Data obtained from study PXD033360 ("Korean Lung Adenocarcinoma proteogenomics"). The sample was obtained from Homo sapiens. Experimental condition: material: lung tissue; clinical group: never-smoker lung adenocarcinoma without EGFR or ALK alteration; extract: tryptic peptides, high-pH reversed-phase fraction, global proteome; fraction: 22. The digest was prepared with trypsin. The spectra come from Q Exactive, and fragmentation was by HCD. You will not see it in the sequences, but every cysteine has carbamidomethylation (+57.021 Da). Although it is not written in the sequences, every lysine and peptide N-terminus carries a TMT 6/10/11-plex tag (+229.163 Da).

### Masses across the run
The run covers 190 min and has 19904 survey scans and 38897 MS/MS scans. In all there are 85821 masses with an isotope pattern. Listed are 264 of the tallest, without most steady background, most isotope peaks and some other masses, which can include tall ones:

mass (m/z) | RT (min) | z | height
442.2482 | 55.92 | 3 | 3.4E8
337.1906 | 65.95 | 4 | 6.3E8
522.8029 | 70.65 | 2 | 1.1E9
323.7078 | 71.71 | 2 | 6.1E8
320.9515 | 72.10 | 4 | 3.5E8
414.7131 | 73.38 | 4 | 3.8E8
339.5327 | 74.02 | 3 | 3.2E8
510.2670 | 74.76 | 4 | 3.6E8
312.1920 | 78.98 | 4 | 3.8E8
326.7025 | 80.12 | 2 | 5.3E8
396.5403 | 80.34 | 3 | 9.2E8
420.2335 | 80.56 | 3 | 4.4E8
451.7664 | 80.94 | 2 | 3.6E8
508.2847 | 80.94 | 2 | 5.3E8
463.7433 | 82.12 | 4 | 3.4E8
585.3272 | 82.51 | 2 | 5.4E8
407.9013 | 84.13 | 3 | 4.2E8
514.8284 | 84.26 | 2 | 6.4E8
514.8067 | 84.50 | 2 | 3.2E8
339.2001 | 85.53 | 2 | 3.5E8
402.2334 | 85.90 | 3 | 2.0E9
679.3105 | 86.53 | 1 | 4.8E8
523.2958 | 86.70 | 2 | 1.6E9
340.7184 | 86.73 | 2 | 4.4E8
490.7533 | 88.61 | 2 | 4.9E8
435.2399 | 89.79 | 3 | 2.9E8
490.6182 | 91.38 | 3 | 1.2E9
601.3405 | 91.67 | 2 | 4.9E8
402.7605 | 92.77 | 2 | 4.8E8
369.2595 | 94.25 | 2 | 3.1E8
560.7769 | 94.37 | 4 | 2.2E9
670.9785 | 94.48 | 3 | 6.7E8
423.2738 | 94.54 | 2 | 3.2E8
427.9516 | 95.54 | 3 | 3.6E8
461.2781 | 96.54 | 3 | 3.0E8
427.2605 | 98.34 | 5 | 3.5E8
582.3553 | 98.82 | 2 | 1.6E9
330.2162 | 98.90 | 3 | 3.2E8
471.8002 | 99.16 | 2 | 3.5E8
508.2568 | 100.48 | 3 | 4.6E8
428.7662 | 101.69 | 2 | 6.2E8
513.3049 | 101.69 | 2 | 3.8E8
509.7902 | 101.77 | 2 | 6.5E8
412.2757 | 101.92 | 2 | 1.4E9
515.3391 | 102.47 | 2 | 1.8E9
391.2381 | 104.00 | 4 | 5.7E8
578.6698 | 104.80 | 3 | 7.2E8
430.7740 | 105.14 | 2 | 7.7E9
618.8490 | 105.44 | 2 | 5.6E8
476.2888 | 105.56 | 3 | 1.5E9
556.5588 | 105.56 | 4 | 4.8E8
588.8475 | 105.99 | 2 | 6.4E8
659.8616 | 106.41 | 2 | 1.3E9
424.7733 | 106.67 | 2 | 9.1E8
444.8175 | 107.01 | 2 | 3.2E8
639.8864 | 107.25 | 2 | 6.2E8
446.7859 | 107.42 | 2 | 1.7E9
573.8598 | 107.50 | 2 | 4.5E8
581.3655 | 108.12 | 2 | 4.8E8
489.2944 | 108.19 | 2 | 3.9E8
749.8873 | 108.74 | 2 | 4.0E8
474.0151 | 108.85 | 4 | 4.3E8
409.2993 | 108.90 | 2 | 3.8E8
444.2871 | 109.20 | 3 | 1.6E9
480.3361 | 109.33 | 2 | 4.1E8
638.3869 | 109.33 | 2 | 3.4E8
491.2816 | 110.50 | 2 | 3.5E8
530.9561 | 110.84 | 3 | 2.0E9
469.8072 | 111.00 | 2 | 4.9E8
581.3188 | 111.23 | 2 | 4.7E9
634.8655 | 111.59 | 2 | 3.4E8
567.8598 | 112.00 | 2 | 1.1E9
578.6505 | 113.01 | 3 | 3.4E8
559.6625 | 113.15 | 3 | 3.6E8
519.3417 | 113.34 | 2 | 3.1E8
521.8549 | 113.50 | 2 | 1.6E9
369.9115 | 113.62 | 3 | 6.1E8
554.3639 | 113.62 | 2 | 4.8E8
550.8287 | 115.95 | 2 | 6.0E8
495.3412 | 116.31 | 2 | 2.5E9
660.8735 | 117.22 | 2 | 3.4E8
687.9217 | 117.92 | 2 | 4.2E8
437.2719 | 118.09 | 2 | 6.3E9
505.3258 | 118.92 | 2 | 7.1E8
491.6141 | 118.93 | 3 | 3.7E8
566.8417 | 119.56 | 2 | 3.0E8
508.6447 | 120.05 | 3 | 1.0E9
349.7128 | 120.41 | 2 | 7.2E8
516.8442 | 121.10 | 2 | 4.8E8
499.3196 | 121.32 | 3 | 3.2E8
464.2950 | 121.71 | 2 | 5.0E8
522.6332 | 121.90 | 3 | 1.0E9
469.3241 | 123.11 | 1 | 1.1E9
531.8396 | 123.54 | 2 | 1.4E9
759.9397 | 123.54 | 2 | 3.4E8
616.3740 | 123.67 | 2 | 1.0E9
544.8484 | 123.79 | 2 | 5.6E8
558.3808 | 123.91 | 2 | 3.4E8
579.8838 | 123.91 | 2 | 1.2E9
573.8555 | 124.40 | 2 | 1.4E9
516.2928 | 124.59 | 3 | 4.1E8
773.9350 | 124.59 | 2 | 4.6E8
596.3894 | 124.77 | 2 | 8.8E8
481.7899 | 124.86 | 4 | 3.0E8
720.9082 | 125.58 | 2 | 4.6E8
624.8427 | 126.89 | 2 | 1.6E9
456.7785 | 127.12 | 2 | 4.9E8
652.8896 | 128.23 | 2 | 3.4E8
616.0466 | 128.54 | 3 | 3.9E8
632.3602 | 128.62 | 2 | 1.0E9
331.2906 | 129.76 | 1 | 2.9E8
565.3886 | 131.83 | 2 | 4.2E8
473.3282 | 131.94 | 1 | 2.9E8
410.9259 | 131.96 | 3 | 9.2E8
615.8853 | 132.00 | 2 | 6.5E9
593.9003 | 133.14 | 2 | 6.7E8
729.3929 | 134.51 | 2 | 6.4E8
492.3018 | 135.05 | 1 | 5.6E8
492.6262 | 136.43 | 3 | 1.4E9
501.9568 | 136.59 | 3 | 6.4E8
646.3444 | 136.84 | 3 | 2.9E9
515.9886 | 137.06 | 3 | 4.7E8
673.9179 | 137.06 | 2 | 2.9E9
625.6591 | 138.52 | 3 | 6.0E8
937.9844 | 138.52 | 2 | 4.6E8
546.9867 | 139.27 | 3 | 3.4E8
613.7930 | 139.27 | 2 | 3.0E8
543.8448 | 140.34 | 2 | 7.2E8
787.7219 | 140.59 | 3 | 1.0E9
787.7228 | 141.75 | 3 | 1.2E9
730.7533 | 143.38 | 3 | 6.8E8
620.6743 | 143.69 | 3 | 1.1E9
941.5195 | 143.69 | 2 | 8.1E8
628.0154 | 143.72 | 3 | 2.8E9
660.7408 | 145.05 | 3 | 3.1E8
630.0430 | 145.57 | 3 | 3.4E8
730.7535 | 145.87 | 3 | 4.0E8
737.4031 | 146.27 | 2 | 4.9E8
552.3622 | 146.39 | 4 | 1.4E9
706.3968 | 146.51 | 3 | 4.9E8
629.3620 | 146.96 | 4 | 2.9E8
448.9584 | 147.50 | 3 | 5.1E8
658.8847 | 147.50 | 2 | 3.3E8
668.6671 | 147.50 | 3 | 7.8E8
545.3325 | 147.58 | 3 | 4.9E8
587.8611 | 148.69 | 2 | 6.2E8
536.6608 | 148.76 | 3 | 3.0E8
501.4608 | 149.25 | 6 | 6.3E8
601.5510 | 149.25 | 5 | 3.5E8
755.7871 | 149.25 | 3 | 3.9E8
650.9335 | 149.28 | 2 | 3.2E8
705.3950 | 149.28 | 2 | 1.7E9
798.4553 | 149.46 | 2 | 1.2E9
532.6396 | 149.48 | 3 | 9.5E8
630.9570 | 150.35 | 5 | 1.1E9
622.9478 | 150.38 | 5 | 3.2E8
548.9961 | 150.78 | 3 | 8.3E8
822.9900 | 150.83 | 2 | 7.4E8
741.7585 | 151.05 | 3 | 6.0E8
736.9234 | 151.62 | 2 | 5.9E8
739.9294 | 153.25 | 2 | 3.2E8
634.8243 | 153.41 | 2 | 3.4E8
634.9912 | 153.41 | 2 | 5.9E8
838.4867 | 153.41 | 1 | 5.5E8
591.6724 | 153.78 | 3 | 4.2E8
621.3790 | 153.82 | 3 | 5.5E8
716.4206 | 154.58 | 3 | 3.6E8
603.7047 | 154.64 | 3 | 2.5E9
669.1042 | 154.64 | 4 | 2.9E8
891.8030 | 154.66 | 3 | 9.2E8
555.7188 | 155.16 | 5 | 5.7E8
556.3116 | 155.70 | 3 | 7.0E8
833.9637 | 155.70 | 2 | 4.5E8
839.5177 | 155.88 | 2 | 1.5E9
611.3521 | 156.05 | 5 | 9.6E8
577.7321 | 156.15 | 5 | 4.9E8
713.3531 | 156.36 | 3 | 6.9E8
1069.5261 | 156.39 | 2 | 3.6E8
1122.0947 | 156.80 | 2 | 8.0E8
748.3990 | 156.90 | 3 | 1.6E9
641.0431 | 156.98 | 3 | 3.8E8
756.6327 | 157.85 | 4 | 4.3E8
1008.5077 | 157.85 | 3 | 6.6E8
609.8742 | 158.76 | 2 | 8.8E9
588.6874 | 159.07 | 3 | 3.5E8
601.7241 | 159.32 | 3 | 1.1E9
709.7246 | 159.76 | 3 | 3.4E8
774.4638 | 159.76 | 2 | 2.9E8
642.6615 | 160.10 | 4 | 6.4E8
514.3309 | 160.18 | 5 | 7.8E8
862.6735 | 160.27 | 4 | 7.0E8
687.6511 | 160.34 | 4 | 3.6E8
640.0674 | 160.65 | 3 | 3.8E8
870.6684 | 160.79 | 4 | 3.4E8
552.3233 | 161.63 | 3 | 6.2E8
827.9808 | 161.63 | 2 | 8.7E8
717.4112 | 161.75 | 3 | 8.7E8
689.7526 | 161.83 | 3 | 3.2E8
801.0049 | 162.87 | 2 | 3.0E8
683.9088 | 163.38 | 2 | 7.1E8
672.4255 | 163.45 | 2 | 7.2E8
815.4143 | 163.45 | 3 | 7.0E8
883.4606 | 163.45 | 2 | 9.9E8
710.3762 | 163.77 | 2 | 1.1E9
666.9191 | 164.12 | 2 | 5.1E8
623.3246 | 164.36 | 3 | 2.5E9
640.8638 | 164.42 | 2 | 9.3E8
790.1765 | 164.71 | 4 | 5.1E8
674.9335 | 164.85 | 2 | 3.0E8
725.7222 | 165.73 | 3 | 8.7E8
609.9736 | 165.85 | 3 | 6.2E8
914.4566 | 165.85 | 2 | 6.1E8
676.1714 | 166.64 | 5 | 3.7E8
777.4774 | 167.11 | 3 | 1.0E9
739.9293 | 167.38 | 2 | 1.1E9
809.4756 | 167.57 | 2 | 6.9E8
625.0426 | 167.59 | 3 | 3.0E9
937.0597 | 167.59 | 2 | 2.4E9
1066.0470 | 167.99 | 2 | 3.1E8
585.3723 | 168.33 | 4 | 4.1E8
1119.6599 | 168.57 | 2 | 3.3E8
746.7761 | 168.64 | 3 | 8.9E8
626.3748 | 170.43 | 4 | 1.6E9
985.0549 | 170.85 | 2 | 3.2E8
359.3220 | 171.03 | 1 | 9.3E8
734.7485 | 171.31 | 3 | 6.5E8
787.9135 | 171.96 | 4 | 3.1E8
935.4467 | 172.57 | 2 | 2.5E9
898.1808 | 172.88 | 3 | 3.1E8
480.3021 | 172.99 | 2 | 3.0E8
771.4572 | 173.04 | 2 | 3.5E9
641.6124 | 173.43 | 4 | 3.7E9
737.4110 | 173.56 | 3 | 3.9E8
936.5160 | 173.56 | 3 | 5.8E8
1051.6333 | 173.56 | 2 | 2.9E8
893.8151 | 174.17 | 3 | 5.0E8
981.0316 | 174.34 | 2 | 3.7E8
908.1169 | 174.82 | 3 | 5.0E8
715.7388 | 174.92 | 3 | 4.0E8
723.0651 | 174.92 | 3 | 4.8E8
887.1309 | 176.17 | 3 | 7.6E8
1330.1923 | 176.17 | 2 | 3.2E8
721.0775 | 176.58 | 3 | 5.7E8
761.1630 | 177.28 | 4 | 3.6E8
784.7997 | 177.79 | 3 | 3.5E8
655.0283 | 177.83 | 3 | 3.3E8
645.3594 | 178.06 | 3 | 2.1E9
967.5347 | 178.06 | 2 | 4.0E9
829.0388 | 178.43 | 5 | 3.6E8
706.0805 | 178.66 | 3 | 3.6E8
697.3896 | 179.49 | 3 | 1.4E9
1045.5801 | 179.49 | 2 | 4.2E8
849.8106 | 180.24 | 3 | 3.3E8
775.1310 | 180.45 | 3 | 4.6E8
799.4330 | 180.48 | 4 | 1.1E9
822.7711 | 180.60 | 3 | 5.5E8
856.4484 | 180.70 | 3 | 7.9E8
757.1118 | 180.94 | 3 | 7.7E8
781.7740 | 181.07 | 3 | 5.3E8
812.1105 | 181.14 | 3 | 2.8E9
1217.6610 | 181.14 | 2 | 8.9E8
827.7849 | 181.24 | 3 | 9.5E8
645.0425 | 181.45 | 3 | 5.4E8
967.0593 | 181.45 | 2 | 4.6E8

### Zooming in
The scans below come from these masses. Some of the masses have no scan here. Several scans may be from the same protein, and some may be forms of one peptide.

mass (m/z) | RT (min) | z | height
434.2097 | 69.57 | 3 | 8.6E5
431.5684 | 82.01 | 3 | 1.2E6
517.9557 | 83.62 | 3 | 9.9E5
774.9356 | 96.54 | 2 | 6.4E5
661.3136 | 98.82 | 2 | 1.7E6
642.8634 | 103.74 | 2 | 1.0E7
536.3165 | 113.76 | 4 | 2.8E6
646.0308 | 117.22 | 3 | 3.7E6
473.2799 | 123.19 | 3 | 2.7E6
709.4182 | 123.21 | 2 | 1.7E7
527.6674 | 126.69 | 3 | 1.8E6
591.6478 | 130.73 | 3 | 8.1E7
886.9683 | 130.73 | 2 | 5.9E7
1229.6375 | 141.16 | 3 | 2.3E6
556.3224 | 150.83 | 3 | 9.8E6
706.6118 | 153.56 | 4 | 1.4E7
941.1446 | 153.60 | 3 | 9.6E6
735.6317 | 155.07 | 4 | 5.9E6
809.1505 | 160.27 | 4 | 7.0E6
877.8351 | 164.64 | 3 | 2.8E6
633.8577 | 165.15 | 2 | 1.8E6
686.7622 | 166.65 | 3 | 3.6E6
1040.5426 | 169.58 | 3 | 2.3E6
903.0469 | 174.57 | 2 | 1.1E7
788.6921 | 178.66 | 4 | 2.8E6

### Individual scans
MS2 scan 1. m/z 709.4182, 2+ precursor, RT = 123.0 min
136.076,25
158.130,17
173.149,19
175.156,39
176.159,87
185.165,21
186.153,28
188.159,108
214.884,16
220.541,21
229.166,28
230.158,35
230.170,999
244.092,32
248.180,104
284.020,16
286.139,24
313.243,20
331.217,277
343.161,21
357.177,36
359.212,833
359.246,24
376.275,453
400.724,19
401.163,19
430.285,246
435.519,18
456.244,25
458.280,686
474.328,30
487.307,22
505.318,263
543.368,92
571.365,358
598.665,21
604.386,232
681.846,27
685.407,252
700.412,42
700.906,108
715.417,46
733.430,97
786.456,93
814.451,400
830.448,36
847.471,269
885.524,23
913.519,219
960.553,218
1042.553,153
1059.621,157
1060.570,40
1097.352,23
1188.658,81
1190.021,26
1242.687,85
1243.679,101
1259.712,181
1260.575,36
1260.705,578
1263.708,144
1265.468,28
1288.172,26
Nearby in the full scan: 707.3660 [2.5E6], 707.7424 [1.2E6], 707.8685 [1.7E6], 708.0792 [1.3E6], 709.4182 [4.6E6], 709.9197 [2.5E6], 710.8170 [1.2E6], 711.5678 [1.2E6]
Best hit: EVINEVEK (99%)
Fragment assignments: 230.170 (cleaved tag) | 244.092 (internal NE) | 331.217 (a1) | 343.161 (internal NEV) | 357.177 (internal INE) | 359.212 (b1) | 359.246 (y1-NH3) | 376.275 (y1) | 430.285 (a2) | 456.244 (internal VINE) | 458.280 (b2) | 487.307 (y2-H2O) | 505.318 (y2) | 543.368 (a3) | 571.365 (b3) | 604.386 (y3) | 685.407 (b4) | 700.412 (prec-H2O++) | 700.906 (prec-NH3++) | 715.417 (y4-H2O) | 733.430 (y4) | 786.456 (a5) | 814.451 (b5) | 830.448 (y5-NH3) | 847.471 (y5) | 885.524 (a6) | 913.519 (b6) | 960.553 (y6) | 1042.553 (b7) | 1059.621 (y7)

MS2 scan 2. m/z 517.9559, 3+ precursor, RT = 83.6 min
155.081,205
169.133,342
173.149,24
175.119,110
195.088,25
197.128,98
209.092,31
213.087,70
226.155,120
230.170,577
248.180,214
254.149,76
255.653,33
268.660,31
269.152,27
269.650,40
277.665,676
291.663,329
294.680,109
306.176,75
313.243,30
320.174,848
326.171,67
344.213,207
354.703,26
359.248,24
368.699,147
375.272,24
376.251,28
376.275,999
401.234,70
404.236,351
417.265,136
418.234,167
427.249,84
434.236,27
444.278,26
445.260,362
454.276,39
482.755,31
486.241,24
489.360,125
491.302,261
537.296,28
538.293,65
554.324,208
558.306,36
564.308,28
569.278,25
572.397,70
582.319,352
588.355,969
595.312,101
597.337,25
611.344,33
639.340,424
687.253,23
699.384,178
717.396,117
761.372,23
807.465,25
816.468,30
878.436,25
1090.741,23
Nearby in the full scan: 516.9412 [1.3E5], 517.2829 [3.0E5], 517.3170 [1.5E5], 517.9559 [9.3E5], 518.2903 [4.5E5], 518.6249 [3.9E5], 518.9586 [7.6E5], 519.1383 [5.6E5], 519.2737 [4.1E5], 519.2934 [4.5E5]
Best hit: NTHGPVEPDK (99%)
Fragment assignments: 155.081 (internal GP) | 169.133 (internal PV-CO) | 195.088 (internal HG) | 197.128 (internal PV) | 213.087 (internal PD) | 230.170 (cleaved tag) | 254.149 (internal GPV) | 291.663 (b3++) | 294.680 (y3++) | 320.174 (b4++) | 326.171 (internal PVE) | 344.213 (b1) | 359.248 (y1-NH3) | 368.699 (b5++) | 376.275 (y1) | 417.265 (a2) | 418.234 (b6++) | 427.249 (b2-H2O) | 445.260 (b2) | 482.755 (b7++) | 491.302 (y2) | 554.324 (a3) | 564.308 (b3-H2O) | 582.319 (b3) | 588.355 (y3) | 611.344 (a4) | 639.340 (b4) | 699.384 (y4-H2O) | 717.396 (y4) | 816.468 (y5)

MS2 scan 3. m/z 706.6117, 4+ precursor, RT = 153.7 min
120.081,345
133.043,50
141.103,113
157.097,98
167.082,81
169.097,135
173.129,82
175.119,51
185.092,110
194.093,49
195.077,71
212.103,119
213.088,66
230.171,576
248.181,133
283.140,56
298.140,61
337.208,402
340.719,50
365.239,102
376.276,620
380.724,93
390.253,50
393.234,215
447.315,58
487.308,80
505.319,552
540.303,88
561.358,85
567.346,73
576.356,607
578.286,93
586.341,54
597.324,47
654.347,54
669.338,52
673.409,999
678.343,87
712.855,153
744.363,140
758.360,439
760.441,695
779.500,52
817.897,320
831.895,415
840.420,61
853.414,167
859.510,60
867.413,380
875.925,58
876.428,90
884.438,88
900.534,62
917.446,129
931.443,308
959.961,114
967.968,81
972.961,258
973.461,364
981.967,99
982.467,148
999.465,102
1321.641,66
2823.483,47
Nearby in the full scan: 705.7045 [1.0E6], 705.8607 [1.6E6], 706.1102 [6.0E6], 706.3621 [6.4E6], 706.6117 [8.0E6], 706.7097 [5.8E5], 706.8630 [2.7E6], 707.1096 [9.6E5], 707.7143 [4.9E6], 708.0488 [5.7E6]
Best hit: YFGGTEDRLSCFAQTVSPAEK isolated at M+2 (99%)
Fragment assignments: 120.081 (immonium F) | 133.043 (immonium C(cam)) | 141.103 (internal PA-CO) | 157.097 (internal SP-CO) | 167.082 (internal SP-H2O) | 169.097 (internal PA) | 185.092 (internal SP) | 230.171 (cleaved tag) | 298.140 (internal PAE) | 337.208 (y4++) | 365.239 (a1) | 376.276 (y1) | 380.724 (y5++) | 393.234 (b1) | 487.308 (y2-H2O) | 505.319 (y2) | 540.303 (b2) | 576.356 (y3) | 578.286 (b8++) | 597.324 (b3) | 654.347 (b4) | 669.338 (b10-H2O++) | 673.409 (y4) | 678.343 (b10++) | 758.360 (b11++) | 760.441 (y5) | 831.895 (b12++) | 859.510 (y6) | 867.413 (b13++) | 884.438 (b6) | 931.443 (b14++) | 972.961 (b15-H2O++) | 973.461 (b15-NH3++) | 981.967 (b15++) | 982.467 (b15++ isotope) | 999.465 (b7)

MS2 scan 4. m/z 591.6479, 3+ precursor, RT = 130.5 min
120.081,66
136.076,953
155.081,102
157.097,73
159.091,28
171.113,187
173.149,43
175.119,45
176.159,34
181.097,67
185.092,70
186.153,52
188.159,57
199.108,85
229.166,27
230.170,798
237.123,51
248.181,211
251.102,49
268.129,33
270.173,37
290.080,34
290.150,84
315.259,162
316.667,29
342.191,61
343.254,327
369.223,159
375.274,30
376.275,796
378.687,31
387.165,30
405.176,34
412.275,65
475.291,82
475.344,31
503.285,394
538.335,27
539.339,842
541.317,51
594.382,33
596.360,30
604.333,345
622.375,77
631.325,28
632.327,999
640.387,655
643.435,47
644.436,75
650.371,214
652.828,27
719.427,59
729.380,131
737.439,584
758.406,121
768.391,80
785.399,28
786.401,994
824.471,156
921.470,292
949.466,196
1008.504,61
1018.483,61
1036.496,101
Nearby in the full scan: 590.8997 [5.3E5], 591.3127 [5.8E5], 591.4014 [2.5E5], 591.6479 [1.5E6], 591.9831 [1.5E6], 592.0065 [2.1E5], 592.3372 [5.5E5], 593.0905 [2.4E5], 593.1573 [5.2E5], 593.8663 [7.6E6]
Best hit: ICEPGYSPTYK (99%)
Fragment assignments: 136.076 (immonium Y) | 155.081 (internal PG) | 157.097 (internal SP-CO) | 171.113 (internal PT-CO) | 181.097 (internal PT-H2O) | 185.092 (internal SP) | 199.108 (internal PT) | 230.170 (cleaved tag) | 251.102 (internal YS) | 270.173 (y2++) | 290.080 (internal CE) | 315.259 (a1) | 343.254 (b1) | 369.223 (y4++) | 376.275 (y1) | 405.176 (internal PGYS) | 475.291 (a2) | 503.285 (b2) | 539.339 (y2) | 604.333 (a3) | 622.375 (y3-H2O) | 632.327 (b3) | 640.387 (y3) | 719.427 (y4-H2O) | 729.380 (b4) | 737.439 (y4) | 758.406 (a5) | 768.391 (b5-H2O) | 786.401 (b5) | 824.471 (y5) | 921.470 (a6) | 949.466 (b6) | 1008.504 (a7) | 1018.483 (b7-H2O) | 1036.496 (b7)

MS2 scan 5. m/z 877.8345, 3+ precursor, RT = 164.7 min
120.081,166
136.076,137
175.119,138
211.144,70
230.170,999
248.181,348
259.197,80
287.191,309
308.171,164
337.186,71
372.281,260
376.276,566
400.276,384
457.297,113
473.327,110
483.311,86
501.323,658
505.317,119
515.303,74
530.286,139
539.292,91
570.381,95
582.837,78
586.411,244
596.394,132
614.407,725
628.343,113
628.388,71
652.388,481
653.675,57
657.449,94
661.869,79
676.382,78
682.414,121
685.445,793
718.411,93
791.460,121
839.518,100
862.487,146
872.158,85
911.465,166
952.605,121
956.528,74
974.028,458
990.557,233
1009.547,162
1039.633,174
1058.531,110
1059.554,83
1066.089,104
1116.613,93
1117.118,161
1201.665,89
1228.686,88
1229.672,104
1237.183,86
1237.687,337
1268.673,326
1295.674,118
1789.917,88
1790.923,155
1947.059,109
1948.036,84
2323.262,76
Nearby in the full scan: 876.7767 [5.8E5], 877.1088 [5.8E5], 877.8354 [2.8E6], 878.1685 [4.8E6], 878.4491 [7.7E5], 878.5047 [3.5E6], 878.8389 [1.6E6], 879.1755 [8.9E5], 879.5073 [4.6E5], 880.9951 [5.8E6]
Best hit: GLTLAPGLSPARPLFGSDFEK (99%)
Fragment assignments: 120.081 (immonium F) | 211.144 (internal PL) | 230.170 (cleaved tag) | 259.197 (a1) | 287.191 (b1) | 372.281 (a2) | 376.276 (y1) | 400.276 (b2) | 473.327 (a3) | 483.311 (b3-H2O) | 501.323 (b3) | 505.317 (y2) | 586.411 (a4) | 596.394 (b4-H2O) | 614.407 (b4) | 652.388 (y3) | 657.449 (a5) | 682.414 (b12++) | 685.445 (b5) | 839.518 (b7) | 872.158 (prec-NH3+++) | 911.465 (y6) | 952.605 (b8) | 974.028 (y16++) | 990.557 (b18++) | 1009.547 (y17++) | 1039.633 (b9) | 1058.531 (y7) | 1066.089 (y18++) | 1116.613 (y19++) | 1117.118 (y19++ isotope) | 1268.673 (y9) | 1947.059 (y16)

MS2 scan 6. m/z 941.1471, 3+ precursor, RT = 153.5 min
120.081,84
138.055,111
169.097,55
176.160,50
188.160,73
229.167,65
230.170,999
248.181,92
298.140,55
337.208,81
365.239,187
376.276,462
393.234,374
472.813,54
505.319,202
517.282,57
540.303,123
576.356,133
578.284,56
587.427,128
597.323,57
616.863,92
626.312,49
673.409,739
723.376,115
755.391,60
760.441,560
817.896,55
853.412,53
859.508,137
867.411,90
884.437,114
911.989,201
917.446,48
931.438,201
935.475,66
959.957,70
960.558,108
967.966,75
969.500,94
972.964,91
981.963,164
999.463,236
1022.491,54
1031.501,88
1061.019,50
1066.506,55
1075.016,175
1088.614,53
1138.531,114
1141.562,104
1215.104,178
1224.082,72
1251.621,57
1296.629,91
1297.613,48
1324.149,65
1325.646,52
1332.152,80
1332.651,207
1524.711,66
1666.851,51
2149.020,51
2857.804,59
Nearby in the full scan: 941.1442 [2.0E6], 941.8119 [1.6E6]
Best hit: YFGGTEDRLSCFAQTVSPAEK (99%)
Fragment assignments: 120.081 (immonium F) | 169.097 (internal PA) | 230.170 (cleaved tag) | 298.140 (internal PAE) | 337.208 (y4++) | 365.239 (a1) | 376.276 (y1) | 393.234 (b1) | 505.319 (y2) | 540.303 (b2) | 576.356 (y3) | 578.284 (b8++) | 597.323 (b3) | 626.312 (b9-NH3++) | 673.409 (y4) | 755.391 (b5) | 760.441 (y5) | 859.508 (y6) | 867.411 (b13++) | 884.437 (b6) | 911.989 (y14++) | 931.438 (b14++) | 935.475 (prec-NH3+++) | 960.558 (y7) | 969.500 (y15++) | 972.964 (b15-H2O++) | 981.963 (b15++) | 999.463 (b7) | 1022.491 (b16-H2O++) | 1031.501 (b16++) | 1066.506 (b17-NH3++) | 1075.016 (b17++) | 1088.614 (y8) | 1138.531 (b8-NH3) | 1141.562 (y19++) | 1215.104 (y20++) | 1251.621 (b9-NH3) | 2149.020 (b17)

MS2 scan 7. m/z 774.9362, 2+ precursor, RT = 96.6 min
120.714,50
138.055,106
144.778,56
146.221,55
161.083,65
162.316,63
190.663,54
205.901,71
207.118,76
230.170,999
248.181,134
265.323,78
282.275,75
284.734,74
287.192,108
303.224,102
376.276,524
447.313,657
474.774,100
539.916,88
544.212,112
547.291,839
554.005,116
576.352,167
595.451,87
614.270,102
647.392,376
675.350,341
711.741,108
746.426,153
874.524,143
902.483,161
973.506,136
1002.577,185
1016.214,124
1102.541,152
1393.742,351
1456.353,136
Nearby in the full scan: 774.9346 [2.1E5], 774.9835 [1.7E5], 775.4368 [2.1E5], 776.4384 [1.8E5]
Best hit: TTDQVQAEAK (99%)
Fragment assignments: 230.170 (cleaved tag) | 303.224 (a1) | 376.276 (y1) | 447.313 (y2) | 547.291 (b3) | 576.352 (y3) | 647.392 (y4) | 675.350 (b4) | 874.524 (y6) | 902.483 (b6) | 973.506 (b7) | 1002.577 (y7) | 1102.541 (b8)

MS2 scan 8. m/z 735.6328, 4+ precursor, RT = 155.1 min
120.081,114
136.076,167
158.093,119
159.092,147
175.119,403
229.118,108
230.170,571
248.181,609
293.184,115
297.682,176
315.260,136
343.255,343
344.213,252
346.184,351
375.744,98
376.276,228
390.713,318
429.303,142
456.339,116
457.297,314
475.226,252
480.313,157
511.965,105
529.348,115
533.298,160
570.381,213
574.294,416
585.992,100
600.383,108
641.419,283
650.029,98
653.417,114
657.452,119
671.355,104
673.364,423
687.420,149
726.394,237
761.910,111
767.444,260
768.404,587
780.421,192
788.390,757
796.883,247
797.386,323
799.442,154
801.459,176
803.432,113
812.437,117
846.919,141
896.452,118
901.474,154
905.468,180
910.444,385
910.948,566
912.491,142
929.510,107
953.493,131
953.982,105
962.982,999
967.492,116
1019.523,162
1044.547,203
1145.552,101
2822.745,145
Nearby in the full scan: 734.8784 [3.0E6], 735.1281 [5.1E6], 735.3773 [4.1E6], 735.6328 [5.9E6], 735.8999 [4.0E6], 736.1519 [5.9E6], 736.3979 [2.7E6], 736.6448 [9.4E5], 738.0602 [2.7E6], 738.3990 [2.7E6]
Best hit: IHNADVTLRSDATADDLIDVVEGNR isolated at M+1 (99%)
Fragment assignments: 158.093 (y1-NH3) | 175.119 (y1) | 229.118 (internal DL) | 230.170 (cleaved tag) | 297.682 (b3++) | 315.260 (a1) | 343.255 (b1) | 346.184 (y3) | 390.713 (b5++) | 475.226 (y4) | 480.313 (b2) | 574.294 (y5) | 673.364 (y6) | 726.394 (b11++) | 761.910 (b12++) | 780.421 (b5) | 788.390 (y7) | 803.432 (b13-H2O++) | 812.437 (b13++) | 901.474 (y8) | 905.468 (b15++) | 953.982 (b16-H2O++) | 962.982 (b16++) | 1019.523 (b17++)

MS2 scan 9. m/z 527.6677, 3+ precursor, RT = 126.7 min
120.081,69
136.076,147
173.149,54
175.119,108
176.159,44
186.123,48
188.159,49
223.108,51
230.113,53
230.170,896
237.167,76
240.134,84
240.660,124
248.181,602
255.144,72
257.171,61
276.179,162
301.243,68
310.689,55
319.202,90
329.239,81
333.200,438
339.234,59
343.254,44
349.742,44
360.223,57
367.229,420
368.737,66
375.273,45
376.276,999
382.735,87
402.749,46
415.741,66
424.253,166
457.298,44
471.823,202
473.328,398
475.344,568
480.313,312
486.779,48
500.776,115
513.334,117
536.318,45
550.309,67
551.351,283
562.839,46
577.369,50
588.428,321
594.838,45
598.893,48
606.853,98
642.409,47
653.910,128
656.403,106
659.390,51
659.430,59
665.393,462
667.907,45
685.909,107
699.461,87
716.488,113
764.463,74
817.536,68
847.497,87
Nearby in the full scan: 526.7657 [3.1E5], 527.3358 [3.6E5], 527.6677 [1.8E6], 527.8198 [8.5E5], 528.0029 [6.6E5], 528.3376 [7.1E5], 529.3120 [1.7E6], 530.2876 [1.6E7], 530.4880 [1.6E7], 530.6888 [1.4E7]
Best hit: HLANVTQLVK (99%)
Fragment assignments: 230.113 (internal TQ) | 230.170 (cleaved tag) | 240.660 (b2++) | 276.179 (b3++) | 333.200 (b4++) | 339.234 (a1) | 367.229 (b1) | 376.276 (y1) | 382.735 (b5++) | 424.253 (b6-H2O++) | 475.344 (y2) | 480.313 (b2) | 551.351 (b3) | 588.428 (y3) | 665.393 (b4) | 699.461 (y4-NH3) | 716.488 (y4) | 764.463 (b5) | 817.536 (y5) | 847.497 (b6-H2O)

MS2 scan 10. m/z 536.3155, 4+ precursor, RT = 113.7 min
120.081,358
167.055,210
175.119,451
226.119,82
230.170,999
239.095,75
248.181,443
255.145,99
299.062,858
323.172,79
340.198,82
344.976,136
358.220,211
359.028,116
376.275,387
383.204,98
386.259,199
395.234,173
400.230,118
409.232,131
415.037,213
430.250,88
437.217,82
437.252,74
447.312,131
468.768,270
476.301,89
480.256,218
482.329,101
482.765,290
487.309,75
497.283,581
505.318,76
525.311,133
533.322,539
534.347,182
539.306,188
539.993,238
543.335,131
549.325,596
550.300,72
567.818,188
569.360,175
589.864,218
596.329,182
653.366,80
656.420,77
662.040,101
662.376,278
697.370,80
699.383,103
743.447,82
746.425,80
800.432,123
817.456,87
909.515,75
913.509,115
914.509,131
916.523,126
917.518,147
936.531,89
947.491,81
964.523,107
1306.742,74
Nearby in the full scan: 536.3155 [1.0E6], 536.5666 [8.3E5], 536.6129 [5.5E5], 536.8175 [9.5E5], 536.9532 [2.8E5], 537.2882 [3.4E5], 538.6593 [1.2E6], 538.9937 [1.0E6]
Best hit: RLCGTFLGGPKPPQR (99%)
Fragment assignments: 120.081 (immonium F) | 175.119 (y1) | 230.170 (cleaved tag) | 323.172 (internal PPQ) | 383.204 (y3-NH3) | 400.230 (y3) | 409.232 (b5++) | 476.301 (y6++) | 480.256 (y4-NH3) | 482.329 (b2-NH3) | 482.765 (b6++) | 497.283 (y4) | 533.322 (y8++) | 539.306 (b7++) | 549.325 (b11+++) | 567.818 (b8++) | 569.360 (internal GGPK) | 589.864 (y9++) | 596.329 (b9++) | 699.383 (b4-NH3) | 800.432 (b5-NH3) | 817.456 (b5) | 936.531 (a6) | 947.491 (b6-NH3) | 964.523 (b6)

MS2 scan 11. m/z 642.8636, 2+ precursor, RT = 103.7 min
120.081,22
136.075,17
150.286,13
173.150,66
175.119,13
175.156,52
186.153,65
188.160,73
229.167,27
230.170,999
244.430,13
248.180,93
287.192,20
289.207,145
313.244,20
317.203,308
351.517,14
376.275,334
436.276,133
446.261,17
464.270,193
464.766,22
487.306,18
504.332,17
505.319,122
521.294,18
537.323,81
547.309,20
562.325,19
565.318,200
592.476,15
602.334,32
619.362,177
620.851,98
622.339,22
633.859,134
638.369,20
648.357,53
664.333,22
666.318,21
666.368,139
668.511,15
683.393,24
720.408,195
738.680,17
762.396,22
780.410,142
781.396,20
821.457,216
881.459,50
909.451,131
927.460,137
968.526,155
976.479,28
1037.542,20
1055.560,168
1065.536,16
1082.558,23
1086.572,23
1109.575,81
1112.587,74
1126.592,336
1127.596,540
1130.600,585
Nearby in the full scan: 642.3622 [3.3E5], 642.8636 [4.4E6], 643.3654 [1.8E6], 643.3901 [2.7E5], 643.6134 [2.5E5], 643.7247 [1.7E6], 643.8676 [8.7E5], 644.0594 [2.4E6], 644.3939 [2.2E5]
Best hit: SFTTNEK (99%)
Fragment assignments: 120.081 (immonium F) | 230.170 (cleaved tag) | 289.207 (a1) | 317.203 (b1) | 376.275 (y1) | 436.276 (a2) | 446.261 (b2-H2O) | 464.270 (b2) | 487.306 (y2-H2O) | 505.319 (y2) | 537.323 (a3) | 547.309 (b3-H2O) | 565.318 (b3) | 602.334 (y3-NH3) | 619.362 (y3) | 633.859 (prec-H2O++) | 638.369 (a4) | 648.357 (b4-H2O) | 666.368 (b4) | 720.408 (y4) | 762.396 (b5-H2O) | 780.410 (b5) | 821.457 (y5) | 881.459 (a6) | 909.451 (b6) | 968.526 (y6)

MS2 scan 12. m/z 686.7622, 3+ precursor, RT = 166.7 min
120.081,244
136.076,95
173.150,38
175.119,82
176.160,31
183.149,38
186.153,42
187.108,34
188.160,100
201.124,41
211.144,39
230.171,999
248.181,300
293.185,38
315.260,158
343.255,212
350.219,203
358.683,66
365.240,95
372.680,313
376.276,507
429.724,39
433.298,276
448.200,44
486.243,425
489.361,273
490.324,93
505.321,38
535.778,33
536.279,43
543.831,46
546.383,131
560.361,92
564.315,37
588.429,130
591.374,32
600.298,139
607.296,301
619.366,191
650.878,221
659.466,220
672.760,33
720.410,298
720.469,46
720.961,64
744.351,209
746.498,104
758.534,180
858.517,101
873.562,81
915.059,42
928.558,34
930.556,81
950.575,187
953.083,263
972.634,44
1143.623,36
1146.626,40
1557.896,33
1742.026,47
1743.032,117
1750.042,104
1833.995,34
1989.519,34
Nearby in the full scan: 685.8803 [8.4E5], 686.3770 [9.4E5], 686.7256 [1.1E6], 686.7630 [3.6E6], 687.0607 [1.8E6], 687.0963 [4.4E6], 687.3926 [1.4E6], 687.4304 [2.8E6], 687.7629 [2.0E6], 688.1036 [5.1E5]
Best hit: IFETPLRVDVAVLK (99%)
Fragment assignments: 120.081 (immonium F) | 230.171 (cleaved tag) | 315.260 (a1) | 343.255 (b1) | 376.276 (y1) | 489.361 (y2) | 490.324 (b2) | 543.831 (b7++) | 588.429 (y3) | 591.374 (a3) | 619.366 (b3) | 650.878 (b9++) | 659.466 (y4) | 720.410 (b4) | 720.469 (y11++) | 758.534 (y5) | 858.517 (y13++) | 873.562 (y6) | 930.556 (b6) | 972.634 (y7)

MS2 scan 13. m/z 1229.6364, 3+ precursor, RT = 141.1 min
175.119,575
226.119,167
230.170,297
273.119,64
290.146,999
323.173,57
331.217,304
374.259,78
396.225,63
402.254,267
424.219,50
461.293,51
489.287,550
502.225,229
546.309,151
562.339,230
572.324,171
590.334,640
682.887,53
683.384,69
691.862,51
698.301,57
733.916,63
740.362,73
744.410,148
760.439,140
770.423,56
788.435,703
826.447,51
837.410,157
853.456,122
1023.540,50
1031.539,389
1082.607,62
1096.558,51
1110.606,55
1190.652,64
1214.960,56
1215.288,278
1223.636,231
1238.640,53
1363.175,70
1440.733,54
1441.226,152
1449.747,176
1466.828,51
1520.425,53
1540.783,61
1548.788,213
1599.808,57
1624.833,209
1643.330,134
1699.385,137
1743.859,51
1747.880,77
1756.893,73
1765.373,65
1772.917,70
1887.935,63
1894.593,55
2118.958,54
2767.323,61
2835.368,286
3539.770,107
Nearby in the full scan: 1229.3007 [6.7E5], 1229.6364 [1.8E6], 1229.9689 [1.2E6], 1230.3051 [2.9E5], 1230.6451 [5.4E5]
Best hit: TASTPTPPQTGGGLEPQANGETPQVAVIVRPDDR isolated at M+1 (70%); else TASTPTPPQTGGGLEPQAN[Deamidated]GETPQVAVIVRPDDR (15%)
Fragment assignments, assuming the first: 175.119 (y1) | 226.119 (internal PQ) | 230.170 (cleaved tag) | 273.119 (y2-NH3) | 290.146 (y2) | 323.173 (internal PPQ) | 331.217 (b1) | 374.259 (a2) | 396.225 (internal PQVA) | 402.254 (b2) | 424.219 (internal TPPQ) | 461.293 (a3) | 489.287 (b3) | 502.225 (y4) | 562.339 (a4) | 572.324 (b4-H2O) | 590.334 (b4) | 682.887 (y12++) | 683.384 (y12++ isotope) | 740.362 (y6-NH3) | 760.439 (a6) | 770.423 (b6-H2O) | 788.435 (b6) | 826.447 (y15++) | 853.456 (y7-NH3) | 1031.539 (y19++) | 1082.607 (a9) | 1110.606 (b9) | 1223.636 (prec-NH3+++) | 1440.733 (y28-H2O++) | 1441.226 (y28-NH3++) | 1449.747 (y28++) | 1548.788 (y30++) | 1624.833 (b15)

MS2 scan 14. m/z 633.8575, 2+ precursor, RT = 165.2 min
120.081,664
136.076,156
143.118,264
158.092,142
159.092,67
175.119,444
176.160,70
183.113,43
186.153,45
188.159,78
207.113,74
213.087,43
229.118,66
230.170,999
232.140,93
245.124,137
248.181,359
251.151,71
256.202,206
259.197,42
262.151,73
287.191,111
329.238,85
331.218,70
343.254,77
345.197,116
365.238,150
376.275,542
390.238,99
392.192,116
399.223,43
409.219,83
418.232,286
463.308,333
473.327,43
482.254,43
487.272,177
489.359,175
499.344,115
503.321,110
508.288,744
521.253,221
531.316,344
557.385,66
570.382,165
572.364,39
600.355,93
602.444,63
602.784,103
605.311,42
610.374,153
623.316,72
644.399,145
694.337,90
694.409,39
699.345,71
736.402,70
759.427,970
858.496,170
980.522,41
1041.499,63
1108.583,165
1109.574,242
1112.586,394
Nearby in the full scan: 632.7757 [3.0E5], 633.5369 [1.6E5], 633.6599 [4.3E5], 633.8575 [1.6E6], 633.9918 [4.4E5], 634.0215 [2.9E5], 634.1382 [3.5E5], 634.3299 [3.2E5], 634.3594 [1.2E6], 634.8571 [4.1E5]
Best hit: GMIIDVFSR (99%)
Fragment assignments: 120.081 (immonium F) | 158.092 (y1-NH3) | 175.119 (y1) | 229.118 (internal ID) | 230.170 (cleaved tag) | 245.124 (y2-NH3) | 259.197 (a1) | 262.151 (y2) | 287.191 (b1) | 390.238 (a2) | 392.192 (y3-NH3) | 409.219 (y3) | 418.232 (b2) | 482.254 (y8-NH3++) | 503.321 (a3) | 508.288 (y4) | 531.316 (b3) | 623.316 (y5) | 644.399 (b4) | 736.402 (y6) | 759.427 (b5) | 858.496 (b6) | 980.522 (y8)

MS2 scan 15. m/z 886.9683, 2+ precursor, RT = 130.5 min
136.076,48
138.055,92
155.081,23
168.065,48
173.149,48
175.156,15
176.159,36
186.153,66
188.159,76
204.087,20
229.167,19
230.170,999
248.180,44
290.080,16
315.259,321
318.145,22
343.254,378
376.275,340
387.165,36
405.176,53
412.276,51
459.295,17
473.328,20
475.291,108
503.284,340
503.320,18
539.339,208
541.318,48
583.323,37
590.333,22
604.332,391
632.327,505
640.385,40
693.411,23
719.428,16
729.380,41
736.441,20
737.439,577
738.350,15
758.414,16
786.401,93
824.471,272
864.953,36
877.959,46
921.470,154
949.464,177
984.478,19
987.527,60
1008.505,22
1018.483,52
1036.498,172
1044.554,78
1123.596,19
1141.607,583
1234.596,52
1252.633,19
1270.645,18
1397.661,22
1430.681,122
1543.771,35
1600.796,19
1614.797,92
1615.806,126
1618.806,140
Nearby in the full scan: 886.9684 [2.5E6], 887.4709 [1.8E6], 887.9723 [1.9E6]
Same neutral mass as scan 4, in a different charge state and at about the same time. The peaks in common include scan 4's b5, b6, b7, y1, y2, y3, y4 and y5.
Best hit: ICEPGYSPTYK (99%)
Fragment assignments: 136.076 (immonium Y) | 155.081 (internal PG) | 230.170 (cleaved tag) | 290.080 (internal CE) | 315.259 (a1) | 318.145 (internal PGY) | 343.254 (b1) | 376.275 (y1) | 405.176 (internal PGYS) | 475.291 (a2) | 503.284 (b2) | 539.339 (y2) | 604.332 (a3) | 632.327 (b3) | 640.385 (y3) | 719.428 (y4-H2O) | 729.380 (b4) | 737.439 (y4) | 786.401 (b5) | 824.471 (y5) | 877.959 (prec-H2O++) | 921.470 (a6) | 949.464 (b6) | 987.527 (y6) | 1008.505 (a7) | 1018.483 (b7-H2O) | 1036.498 (b7) | 1044.554 (y7) | 1123.596 (y8-H2O) | 1141.607 (y8) | 1234.596 (b9) | 1252.633 (y9-H2O) | 1270.645 (y9) | 1397.661 (b10) | 1430.681 (y10)

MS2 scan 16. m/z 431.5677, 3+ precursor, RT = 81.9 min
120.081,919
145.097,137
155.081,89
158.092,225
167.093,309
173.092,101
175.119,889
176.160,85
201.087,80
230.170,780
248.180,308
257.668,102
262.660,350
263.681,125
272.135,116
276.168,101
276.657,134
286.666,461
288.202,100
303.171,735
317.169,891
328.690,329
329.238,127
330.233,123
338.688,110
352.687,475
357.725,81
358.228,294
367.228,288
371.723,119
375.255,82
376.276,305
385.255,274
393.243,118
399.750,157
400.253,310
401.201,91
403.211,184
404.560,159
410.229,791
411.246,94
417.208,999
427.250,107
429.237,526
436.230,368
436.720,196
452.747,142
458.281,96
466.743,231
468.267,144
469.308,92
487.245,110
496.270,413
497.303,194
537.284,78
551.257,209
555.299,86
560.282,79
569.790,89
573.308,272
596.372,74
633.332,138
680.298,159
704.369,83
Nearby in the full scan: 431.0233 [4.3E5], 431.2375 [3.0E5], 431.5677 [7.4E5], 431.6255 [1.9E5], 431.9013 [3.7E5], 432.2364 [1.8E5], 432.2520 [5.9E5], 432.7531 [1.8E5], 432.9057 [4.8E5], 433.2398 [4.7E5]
Best hit: QRVEDFNR (99%)
Fragment assignments: 120.081 (immonium F) | 158.092 (y1-NH3) | 175.119 (y1) | 230.170 (cleaved tag) | 257.668 (b2++) | 272.135 (y2-NH3) | 330.233 (a1) | 358.228 (b1) | 371.723 (b4++) | 429.237 (b5++) | 436.230 (y3) | 497.303 (b2-NH3) | 551.257 (y4) | 596.372 (b3-NH3) | 680.298 (y5)

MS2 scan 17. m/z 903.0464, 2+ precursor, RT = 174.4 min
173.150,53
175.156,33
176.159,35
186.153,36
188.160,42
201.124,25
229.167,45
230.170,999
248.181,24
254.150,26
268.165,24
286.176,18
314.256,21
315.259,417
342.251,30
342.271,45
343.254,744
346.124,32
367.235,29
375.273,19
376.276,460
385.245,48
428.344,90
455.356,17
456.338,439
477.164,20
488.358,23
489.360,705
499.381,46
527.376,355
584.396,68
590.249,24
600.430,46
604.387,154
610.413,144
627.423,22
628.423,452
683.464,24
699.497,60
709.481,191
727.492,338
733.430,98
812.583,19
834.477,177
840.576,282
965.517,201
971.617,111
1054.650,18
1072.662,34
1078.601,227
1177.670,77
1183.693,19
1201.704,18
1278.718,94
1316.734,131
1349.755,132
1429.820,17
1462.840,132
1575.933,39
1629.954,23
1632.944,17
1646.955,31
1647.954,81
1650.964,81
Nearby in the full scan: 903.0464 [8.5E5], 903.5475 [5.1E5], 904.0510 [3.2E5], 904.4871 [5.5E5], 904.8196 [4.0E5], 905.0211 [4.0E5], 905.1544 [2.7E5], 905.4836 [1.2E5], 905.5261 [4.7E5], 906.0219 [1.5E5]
Best hit: IIATVLMTEDIK (99%)
Fragment assignments: 201.124 (internal TV) | 230.170 (cleaved tag) | 268.165 (internal IAT-H2O) | 286.176 (internal IAT) | 315.259 (a1) | 343.254 (b1) | 346.124 (internal TED) | 376.276 (y1) | 385.245 (internal IATV) | 428.344 (a2) | 456.338 (b2) | 477.164 (internal MTED) | 489.360 (y2) | 499.381 (a3) | 527.376 (b3) | 600.430 (a4) | 604.387 (y3) | 610.413 (b4-H2O) | 628.423 (b4) | 699.497 (a5) | 709.481 (b5-H2O) | 727.492 (b5) | 733.430 (y4) | 812.583 (a6) | 834.477 (y5) | 840.576 (b6) | 965.517 (y6) | 971.617 (b7) | 1054.650 (b8-H2O) | 1072.662 (b8) | 1078.601 (y7) | 1177.670 (y8) | 1183.693 (b9-H2O) | 1201.704 (b9) | 1278.718 (y9) | 1316.734 (b10) | 1349.755 (y10) | 1429.820 (b11) | 1462.840 (y11)

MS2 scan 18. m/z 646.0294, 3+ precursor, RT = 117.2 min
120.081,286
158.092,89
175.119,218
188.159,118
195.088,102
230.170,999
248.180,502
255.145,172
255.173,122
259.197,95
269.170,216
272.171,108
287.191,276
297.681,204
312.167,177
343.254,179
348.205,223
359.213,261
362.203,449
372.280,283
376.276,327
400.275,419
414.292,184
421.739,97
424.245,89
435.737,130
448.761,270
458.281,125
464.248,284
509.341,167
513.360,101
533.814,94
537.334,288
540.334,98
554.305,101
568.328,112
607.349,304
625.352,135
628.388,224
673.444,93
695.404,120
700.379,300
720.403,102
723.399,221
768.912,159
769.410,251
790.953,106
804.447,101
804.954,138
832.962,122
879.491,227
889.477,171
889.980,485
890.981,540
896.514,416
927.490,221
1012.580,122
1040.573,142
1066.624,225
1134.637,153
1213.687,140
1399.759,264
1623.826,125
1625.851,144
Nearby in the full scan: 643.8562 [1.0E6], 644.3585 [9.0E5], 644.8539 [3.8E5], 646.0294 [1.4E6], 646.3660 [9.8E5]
Best hit: IGHYMKDCPK (85%); else something else (15%)
Fragment assignments: 230.170 (cleaved tag) | 269.170 (b3++) | 343.254 (b1) | 372.280 (a2) | 376.276 (y1) | 400.275 (b2) | 509.341 (a3) | 537.334 (b3) | 700.379 (y7++) | 768.912 (y8++) | 769.410 (y8++ isotope) | 1399.759 (y7)

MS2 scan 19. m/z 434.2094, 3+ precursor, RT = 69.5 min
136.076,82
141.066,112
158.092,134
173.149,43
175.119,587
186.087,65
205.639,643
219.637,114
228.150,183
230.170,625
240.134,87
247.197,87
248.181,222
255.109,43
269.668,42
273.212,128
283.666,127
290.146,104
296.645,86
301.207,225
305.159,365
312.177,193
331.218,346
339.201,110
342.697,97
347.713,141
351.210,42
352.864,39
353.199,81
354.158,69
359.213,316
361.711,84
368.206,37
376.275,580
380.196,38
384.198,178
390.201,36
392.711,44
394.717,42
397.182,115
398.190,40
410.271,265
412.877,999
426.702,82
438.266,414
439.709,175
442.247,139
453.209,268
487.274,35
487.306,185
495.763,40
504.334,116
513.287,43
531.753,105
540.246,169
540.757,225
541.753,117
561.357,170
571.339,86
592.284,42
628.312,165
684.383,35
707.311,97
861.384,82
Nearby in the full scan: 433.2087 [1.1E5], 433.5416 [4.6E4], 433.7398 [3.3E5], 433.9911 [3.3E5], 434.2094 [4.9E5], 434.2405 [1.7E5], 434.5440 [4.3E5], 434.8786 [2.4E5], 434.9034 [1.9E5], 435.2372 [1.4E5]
Best hit: EM[Oxidation]ADRYDR (99%)
Fragment assignments: 136.076 (immonium Y) | 158.092 (y1-NH3) | 175.119 (y1) | 230.170 (cleaved tag) | 290.146 (y2) | 296.645 (y4-NH3++) | 305.159 (y4++) | 331.218 (a1) | 354.158 (y5-NH3++) | 359.213 (b1) | 398.190 (y6++) | 412.877 (prec-CH4SO+++) | 442.247 (b2-CH4SO) | 453.209 (y3) | 513.287 (b3-CH4SO) | 592.284 (y4-NH3) | 628.312 (b4-CH4SO) | 707.311 (y5-NH3)

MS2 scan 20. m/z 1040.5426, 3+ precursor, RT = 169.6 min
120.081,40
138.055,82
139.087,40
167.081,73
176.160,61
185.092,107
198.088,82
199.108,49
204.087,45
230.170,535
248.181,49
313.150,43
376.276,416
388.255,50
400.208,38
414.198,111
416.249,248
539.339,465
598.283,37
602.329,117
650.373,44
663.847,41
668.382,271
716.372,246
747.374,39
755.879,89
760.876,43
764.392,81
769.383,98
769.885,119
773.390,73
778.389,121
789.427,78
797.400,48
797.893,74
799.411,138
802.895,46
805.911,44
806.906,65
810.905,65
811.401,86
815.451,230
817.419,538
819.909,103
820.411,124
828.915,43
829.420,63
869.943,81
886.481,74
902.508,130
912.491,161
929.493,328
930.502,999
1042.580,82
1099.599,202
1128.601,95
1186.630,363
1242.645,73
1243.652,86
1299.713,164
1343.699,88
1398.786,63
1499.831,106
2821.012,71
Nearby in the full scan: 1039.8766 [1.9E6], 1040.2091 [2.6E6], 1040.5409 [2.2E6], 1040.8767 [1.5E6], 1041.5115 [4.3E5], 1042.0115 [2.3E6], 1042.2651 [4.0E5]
Best hit: WWNTLPTNM[Oxidation]ETTVLSGINFEYK isolated at M+1 (98%)
Fragment assignments: 120.081 (immonium F) | 199.108 (internal PT) | 230.170 (cleaved tag) | 313.150 (internal PTN) | 376.276 (y1) | 388.255 (a1) | 416.249 (b1) | 539.339 (y2) | 602.329 (b2) | 650.373 (y3-H2O) | 668.382 (y3) | 716.372 (b3) | 789.427 (a4) | 799.411 (b4-H2O) | 815.451 (y4) | 817.419 (b4) | 902.508 (a5) | 912.491 (b5-H2O) | 929.493 (y5) | 930.502 (b5) | 1042.580 (y6) | 1099.599 (y7) | 1128.601 (b7) | 1186.630 (y8) | 1242.645 (b8) | 1243.652 (b8 isotope) | 1299.713 (y9) | 1398.786 (y10) | 1499.831 (y11)

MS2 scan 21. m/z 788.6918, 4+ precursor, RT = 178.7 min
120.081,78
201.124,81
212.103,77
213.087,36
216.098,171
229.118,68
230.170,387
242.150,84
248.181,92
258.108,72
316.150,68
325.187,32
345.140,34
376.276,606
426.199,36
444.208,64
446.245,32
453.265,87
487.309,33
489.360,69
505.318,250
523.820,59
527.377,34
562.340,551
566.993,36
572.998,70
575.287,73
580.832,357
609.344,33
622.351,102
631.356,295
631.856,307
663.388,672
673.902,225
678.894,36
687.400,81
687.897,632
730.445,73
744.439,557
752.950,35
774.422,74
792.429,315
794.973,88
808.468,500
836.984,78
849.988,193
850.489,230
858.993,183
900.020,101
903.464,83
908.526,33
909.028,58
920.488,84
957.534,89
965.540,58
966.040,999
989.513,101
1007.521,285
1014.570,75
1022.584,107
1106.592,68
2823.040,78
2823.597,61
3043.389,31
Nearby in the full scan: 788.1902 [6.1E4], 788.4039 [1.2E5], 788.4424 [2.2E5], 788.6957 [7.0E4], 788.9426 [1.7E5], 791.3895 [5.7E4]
Best hit: SEEIKDTILQTVDLVSQETGEK isolated at M+2 (99%)
Fragment assignments: 201.124 (internal TV) | 216.098 (internal SQ) | 229.118 (internal DL) | 230.170 (cleaved tag) | 242.150 (internal LQ) | 258.108 (internal QE) | 316.150 (internal TVD) | 345.140 (internal SQE) | 376.276 (y1) | 444.208 (internal QTVD) | 446.245 (b2) | 487.309 (y2-H2O) | 505.318 (y2) | 562.340 (y3) | 575.287 (b3) | 580.832 (b6++) | 622.351 (b7-H2O++) | 631.356 (b7++) | 631.856 (b7++ isotope) | 663.388 (y4) | 678.894 (b8-H2O++) | 687.897 (b8++) | 744.439 (b9++) | 774.422 (y5-H2O) | 792.429 (y5) | 808.468 (b10++) | 849.988 (b11-H2O++) | 850.489 (b11-H2O++ isotope) | 858.993 (b11++) | 900.020 (b12-NH3++) | 903.464 (y6-NH3) | 908.526 (b12++) | 909.028 (b12++ isotope) | 920.488 (y6) | 957.534 (b13-NH3++) | 966.040 (b13++) | 989.513 (y7-H2O) | 1007.521 (y7) | 1022.584 (b14++) | 1106.592 (y8)

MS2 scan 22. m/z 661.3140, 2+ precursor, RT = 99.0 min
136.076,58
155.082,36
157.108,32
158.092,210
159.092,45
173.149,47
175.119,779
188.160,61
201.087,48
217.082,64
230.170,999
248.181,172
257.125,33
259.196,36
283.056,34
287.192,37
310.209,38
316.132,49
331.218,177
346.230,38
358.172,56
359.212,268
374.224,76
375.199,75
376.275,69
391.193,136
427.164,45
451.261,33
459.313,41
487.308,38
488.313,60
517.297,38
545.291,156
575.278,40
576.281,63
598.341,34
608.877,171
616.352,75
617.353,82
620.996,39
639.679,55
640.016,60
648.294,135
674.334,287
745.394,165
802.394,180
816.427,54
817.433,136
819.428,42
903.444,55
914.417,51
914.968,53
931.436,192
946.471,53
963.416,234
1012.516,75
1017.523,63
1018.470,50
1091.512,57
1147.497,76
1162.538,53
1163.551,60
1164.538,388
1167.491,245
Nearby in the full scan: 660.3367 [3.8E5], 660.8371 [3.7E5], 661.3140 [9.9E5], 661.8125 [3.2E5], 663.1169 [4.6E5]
Best hit: EWEQESER (99%)
Fragment assignments: 157.108 (y1-H2O) | 158.092 (y1-NH3) | 159.092 (immonium W) | 175.119 (y1) | 217.082 (internal ES) | 230.170 (cleaved tag) | 316.132 (internal WE) | 331.218 (a1) | 359.212 (b1) | 391.193 (y3) | 517.297 (a2) | 545.291 (b2) | 648.294 (y5) | 674.334 (b3) | 802.394 (b4) | 903.444 (a5) | 914.417 (b5-NH3) | 931.436 (b5) | 963.416 (y7) | 1018.470 (b6)
Probably mixed in: GSLEEAEAER (2+, m/z 660.33): 374.224 (b2) | 375.199 (y3) | 487.308 (b3) | 575.278 (y5) | 616.352 (b4) | 745.394 (b5) | 816.427 (b6)

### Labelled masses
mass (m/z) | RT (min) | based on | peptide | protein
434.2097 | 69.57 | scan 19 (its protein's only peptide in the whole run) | EM[Oxidation]ADRYDR | CTPS1 (rests on one peptide)
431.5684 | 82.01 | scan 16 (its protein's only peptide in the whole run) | QRVEDFNR | FAM32A (rests on one peptide)
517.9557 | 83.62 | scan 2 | NTHGPVEPDK | NMT1
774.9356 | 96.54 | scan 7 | TTDQVQAEAK | IGHM (or a close relative)
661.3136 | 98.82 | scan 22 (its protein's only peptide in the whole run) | EWEQESER | PHF3 (rests on one peptide)
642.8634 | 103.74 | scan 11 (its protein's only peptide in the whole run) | SFTTNEK | TRIM29 (rests on one peptide)
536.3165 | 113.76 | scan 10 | RLCGTFLGGPKPPQR | CTSB
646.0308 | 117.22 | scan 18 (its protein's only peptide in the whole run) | IGHYMKDCPK | TUT4 (rests on one peptide)
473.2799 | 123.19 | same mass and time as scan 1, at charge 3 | EVINEVEK | SLK
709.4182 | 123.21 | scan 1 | EVINEVEK | SLK
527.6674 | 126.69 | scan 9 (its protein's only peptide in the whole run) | HLANVTQLVK | TRIM27 (rests on one peptide)
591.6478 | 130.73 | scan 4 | ICEPGYSPTYK | CTSB
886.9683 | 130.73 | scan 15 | ICEPGYSPTYK | CTSB
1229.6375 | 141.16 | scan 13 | TASTPTPPQTGGGLEPQANGETPQVAVIVRPDDR isolated at M+1 (modification uncertain) | EIF4G1
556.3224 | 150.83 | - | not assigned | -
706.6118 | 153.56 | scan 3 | YFGGTEDRLSCFAQTVSPAEK isolated at M+2 | FSCN1
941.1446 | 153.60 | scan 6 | YFGGTEDRLSCFAQTVSPAEK | FSCN1
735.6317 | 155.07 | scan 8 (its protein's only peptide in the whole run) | IHNADVTLRSDATADDLIDVVEGNR isolated at M+1 | DRG1 (rests on one peptide)
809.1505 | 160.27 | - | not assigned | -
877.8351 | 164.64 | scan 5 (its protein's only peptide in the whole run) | GLTLAPGLSPARPLFGSDFEK | IRF2BP1 (rests on one peptide)
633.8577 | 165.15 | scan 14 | GMIIDVFSR | S100P
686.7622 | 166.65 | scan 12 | IFETPLRVDVAVLK | EIF4G1
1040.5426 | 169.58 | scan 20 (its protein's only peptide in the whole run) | WWNTLPTNM[Oxidation]ETTVLSGINFEYK isolated at M+1 | ELAPOR1 (rests on one peptide)
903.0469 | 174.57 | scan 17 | IIATVLMTEDIK | EIF4G1
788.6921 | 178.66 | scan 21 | SEEIKDTILQTVDLVSQETGEK isolated at M+2 | SLK

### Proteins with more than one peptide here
- Scans 1 and 21: 2 peptides of STE20-like serine/threonine-protein kinase (SLK, Q9H2G2). These scans cover residues 488-509 and 928-935 of its 1235 residues.
- Scans 4, 10 and 15: 2 peptides of Cathepsin B (CTSB, P07858). These scans cover residues 57-71 and 210-220 of its 339 residues.
- Scans 12, 13 and 17: 3 peptides of Eukaryotic translation initiation factor 4 gamma 1 (EIF4G1, Q04637). These scans cover residues 202-235, 715-726 and 1492-1505 of its 1599 residues.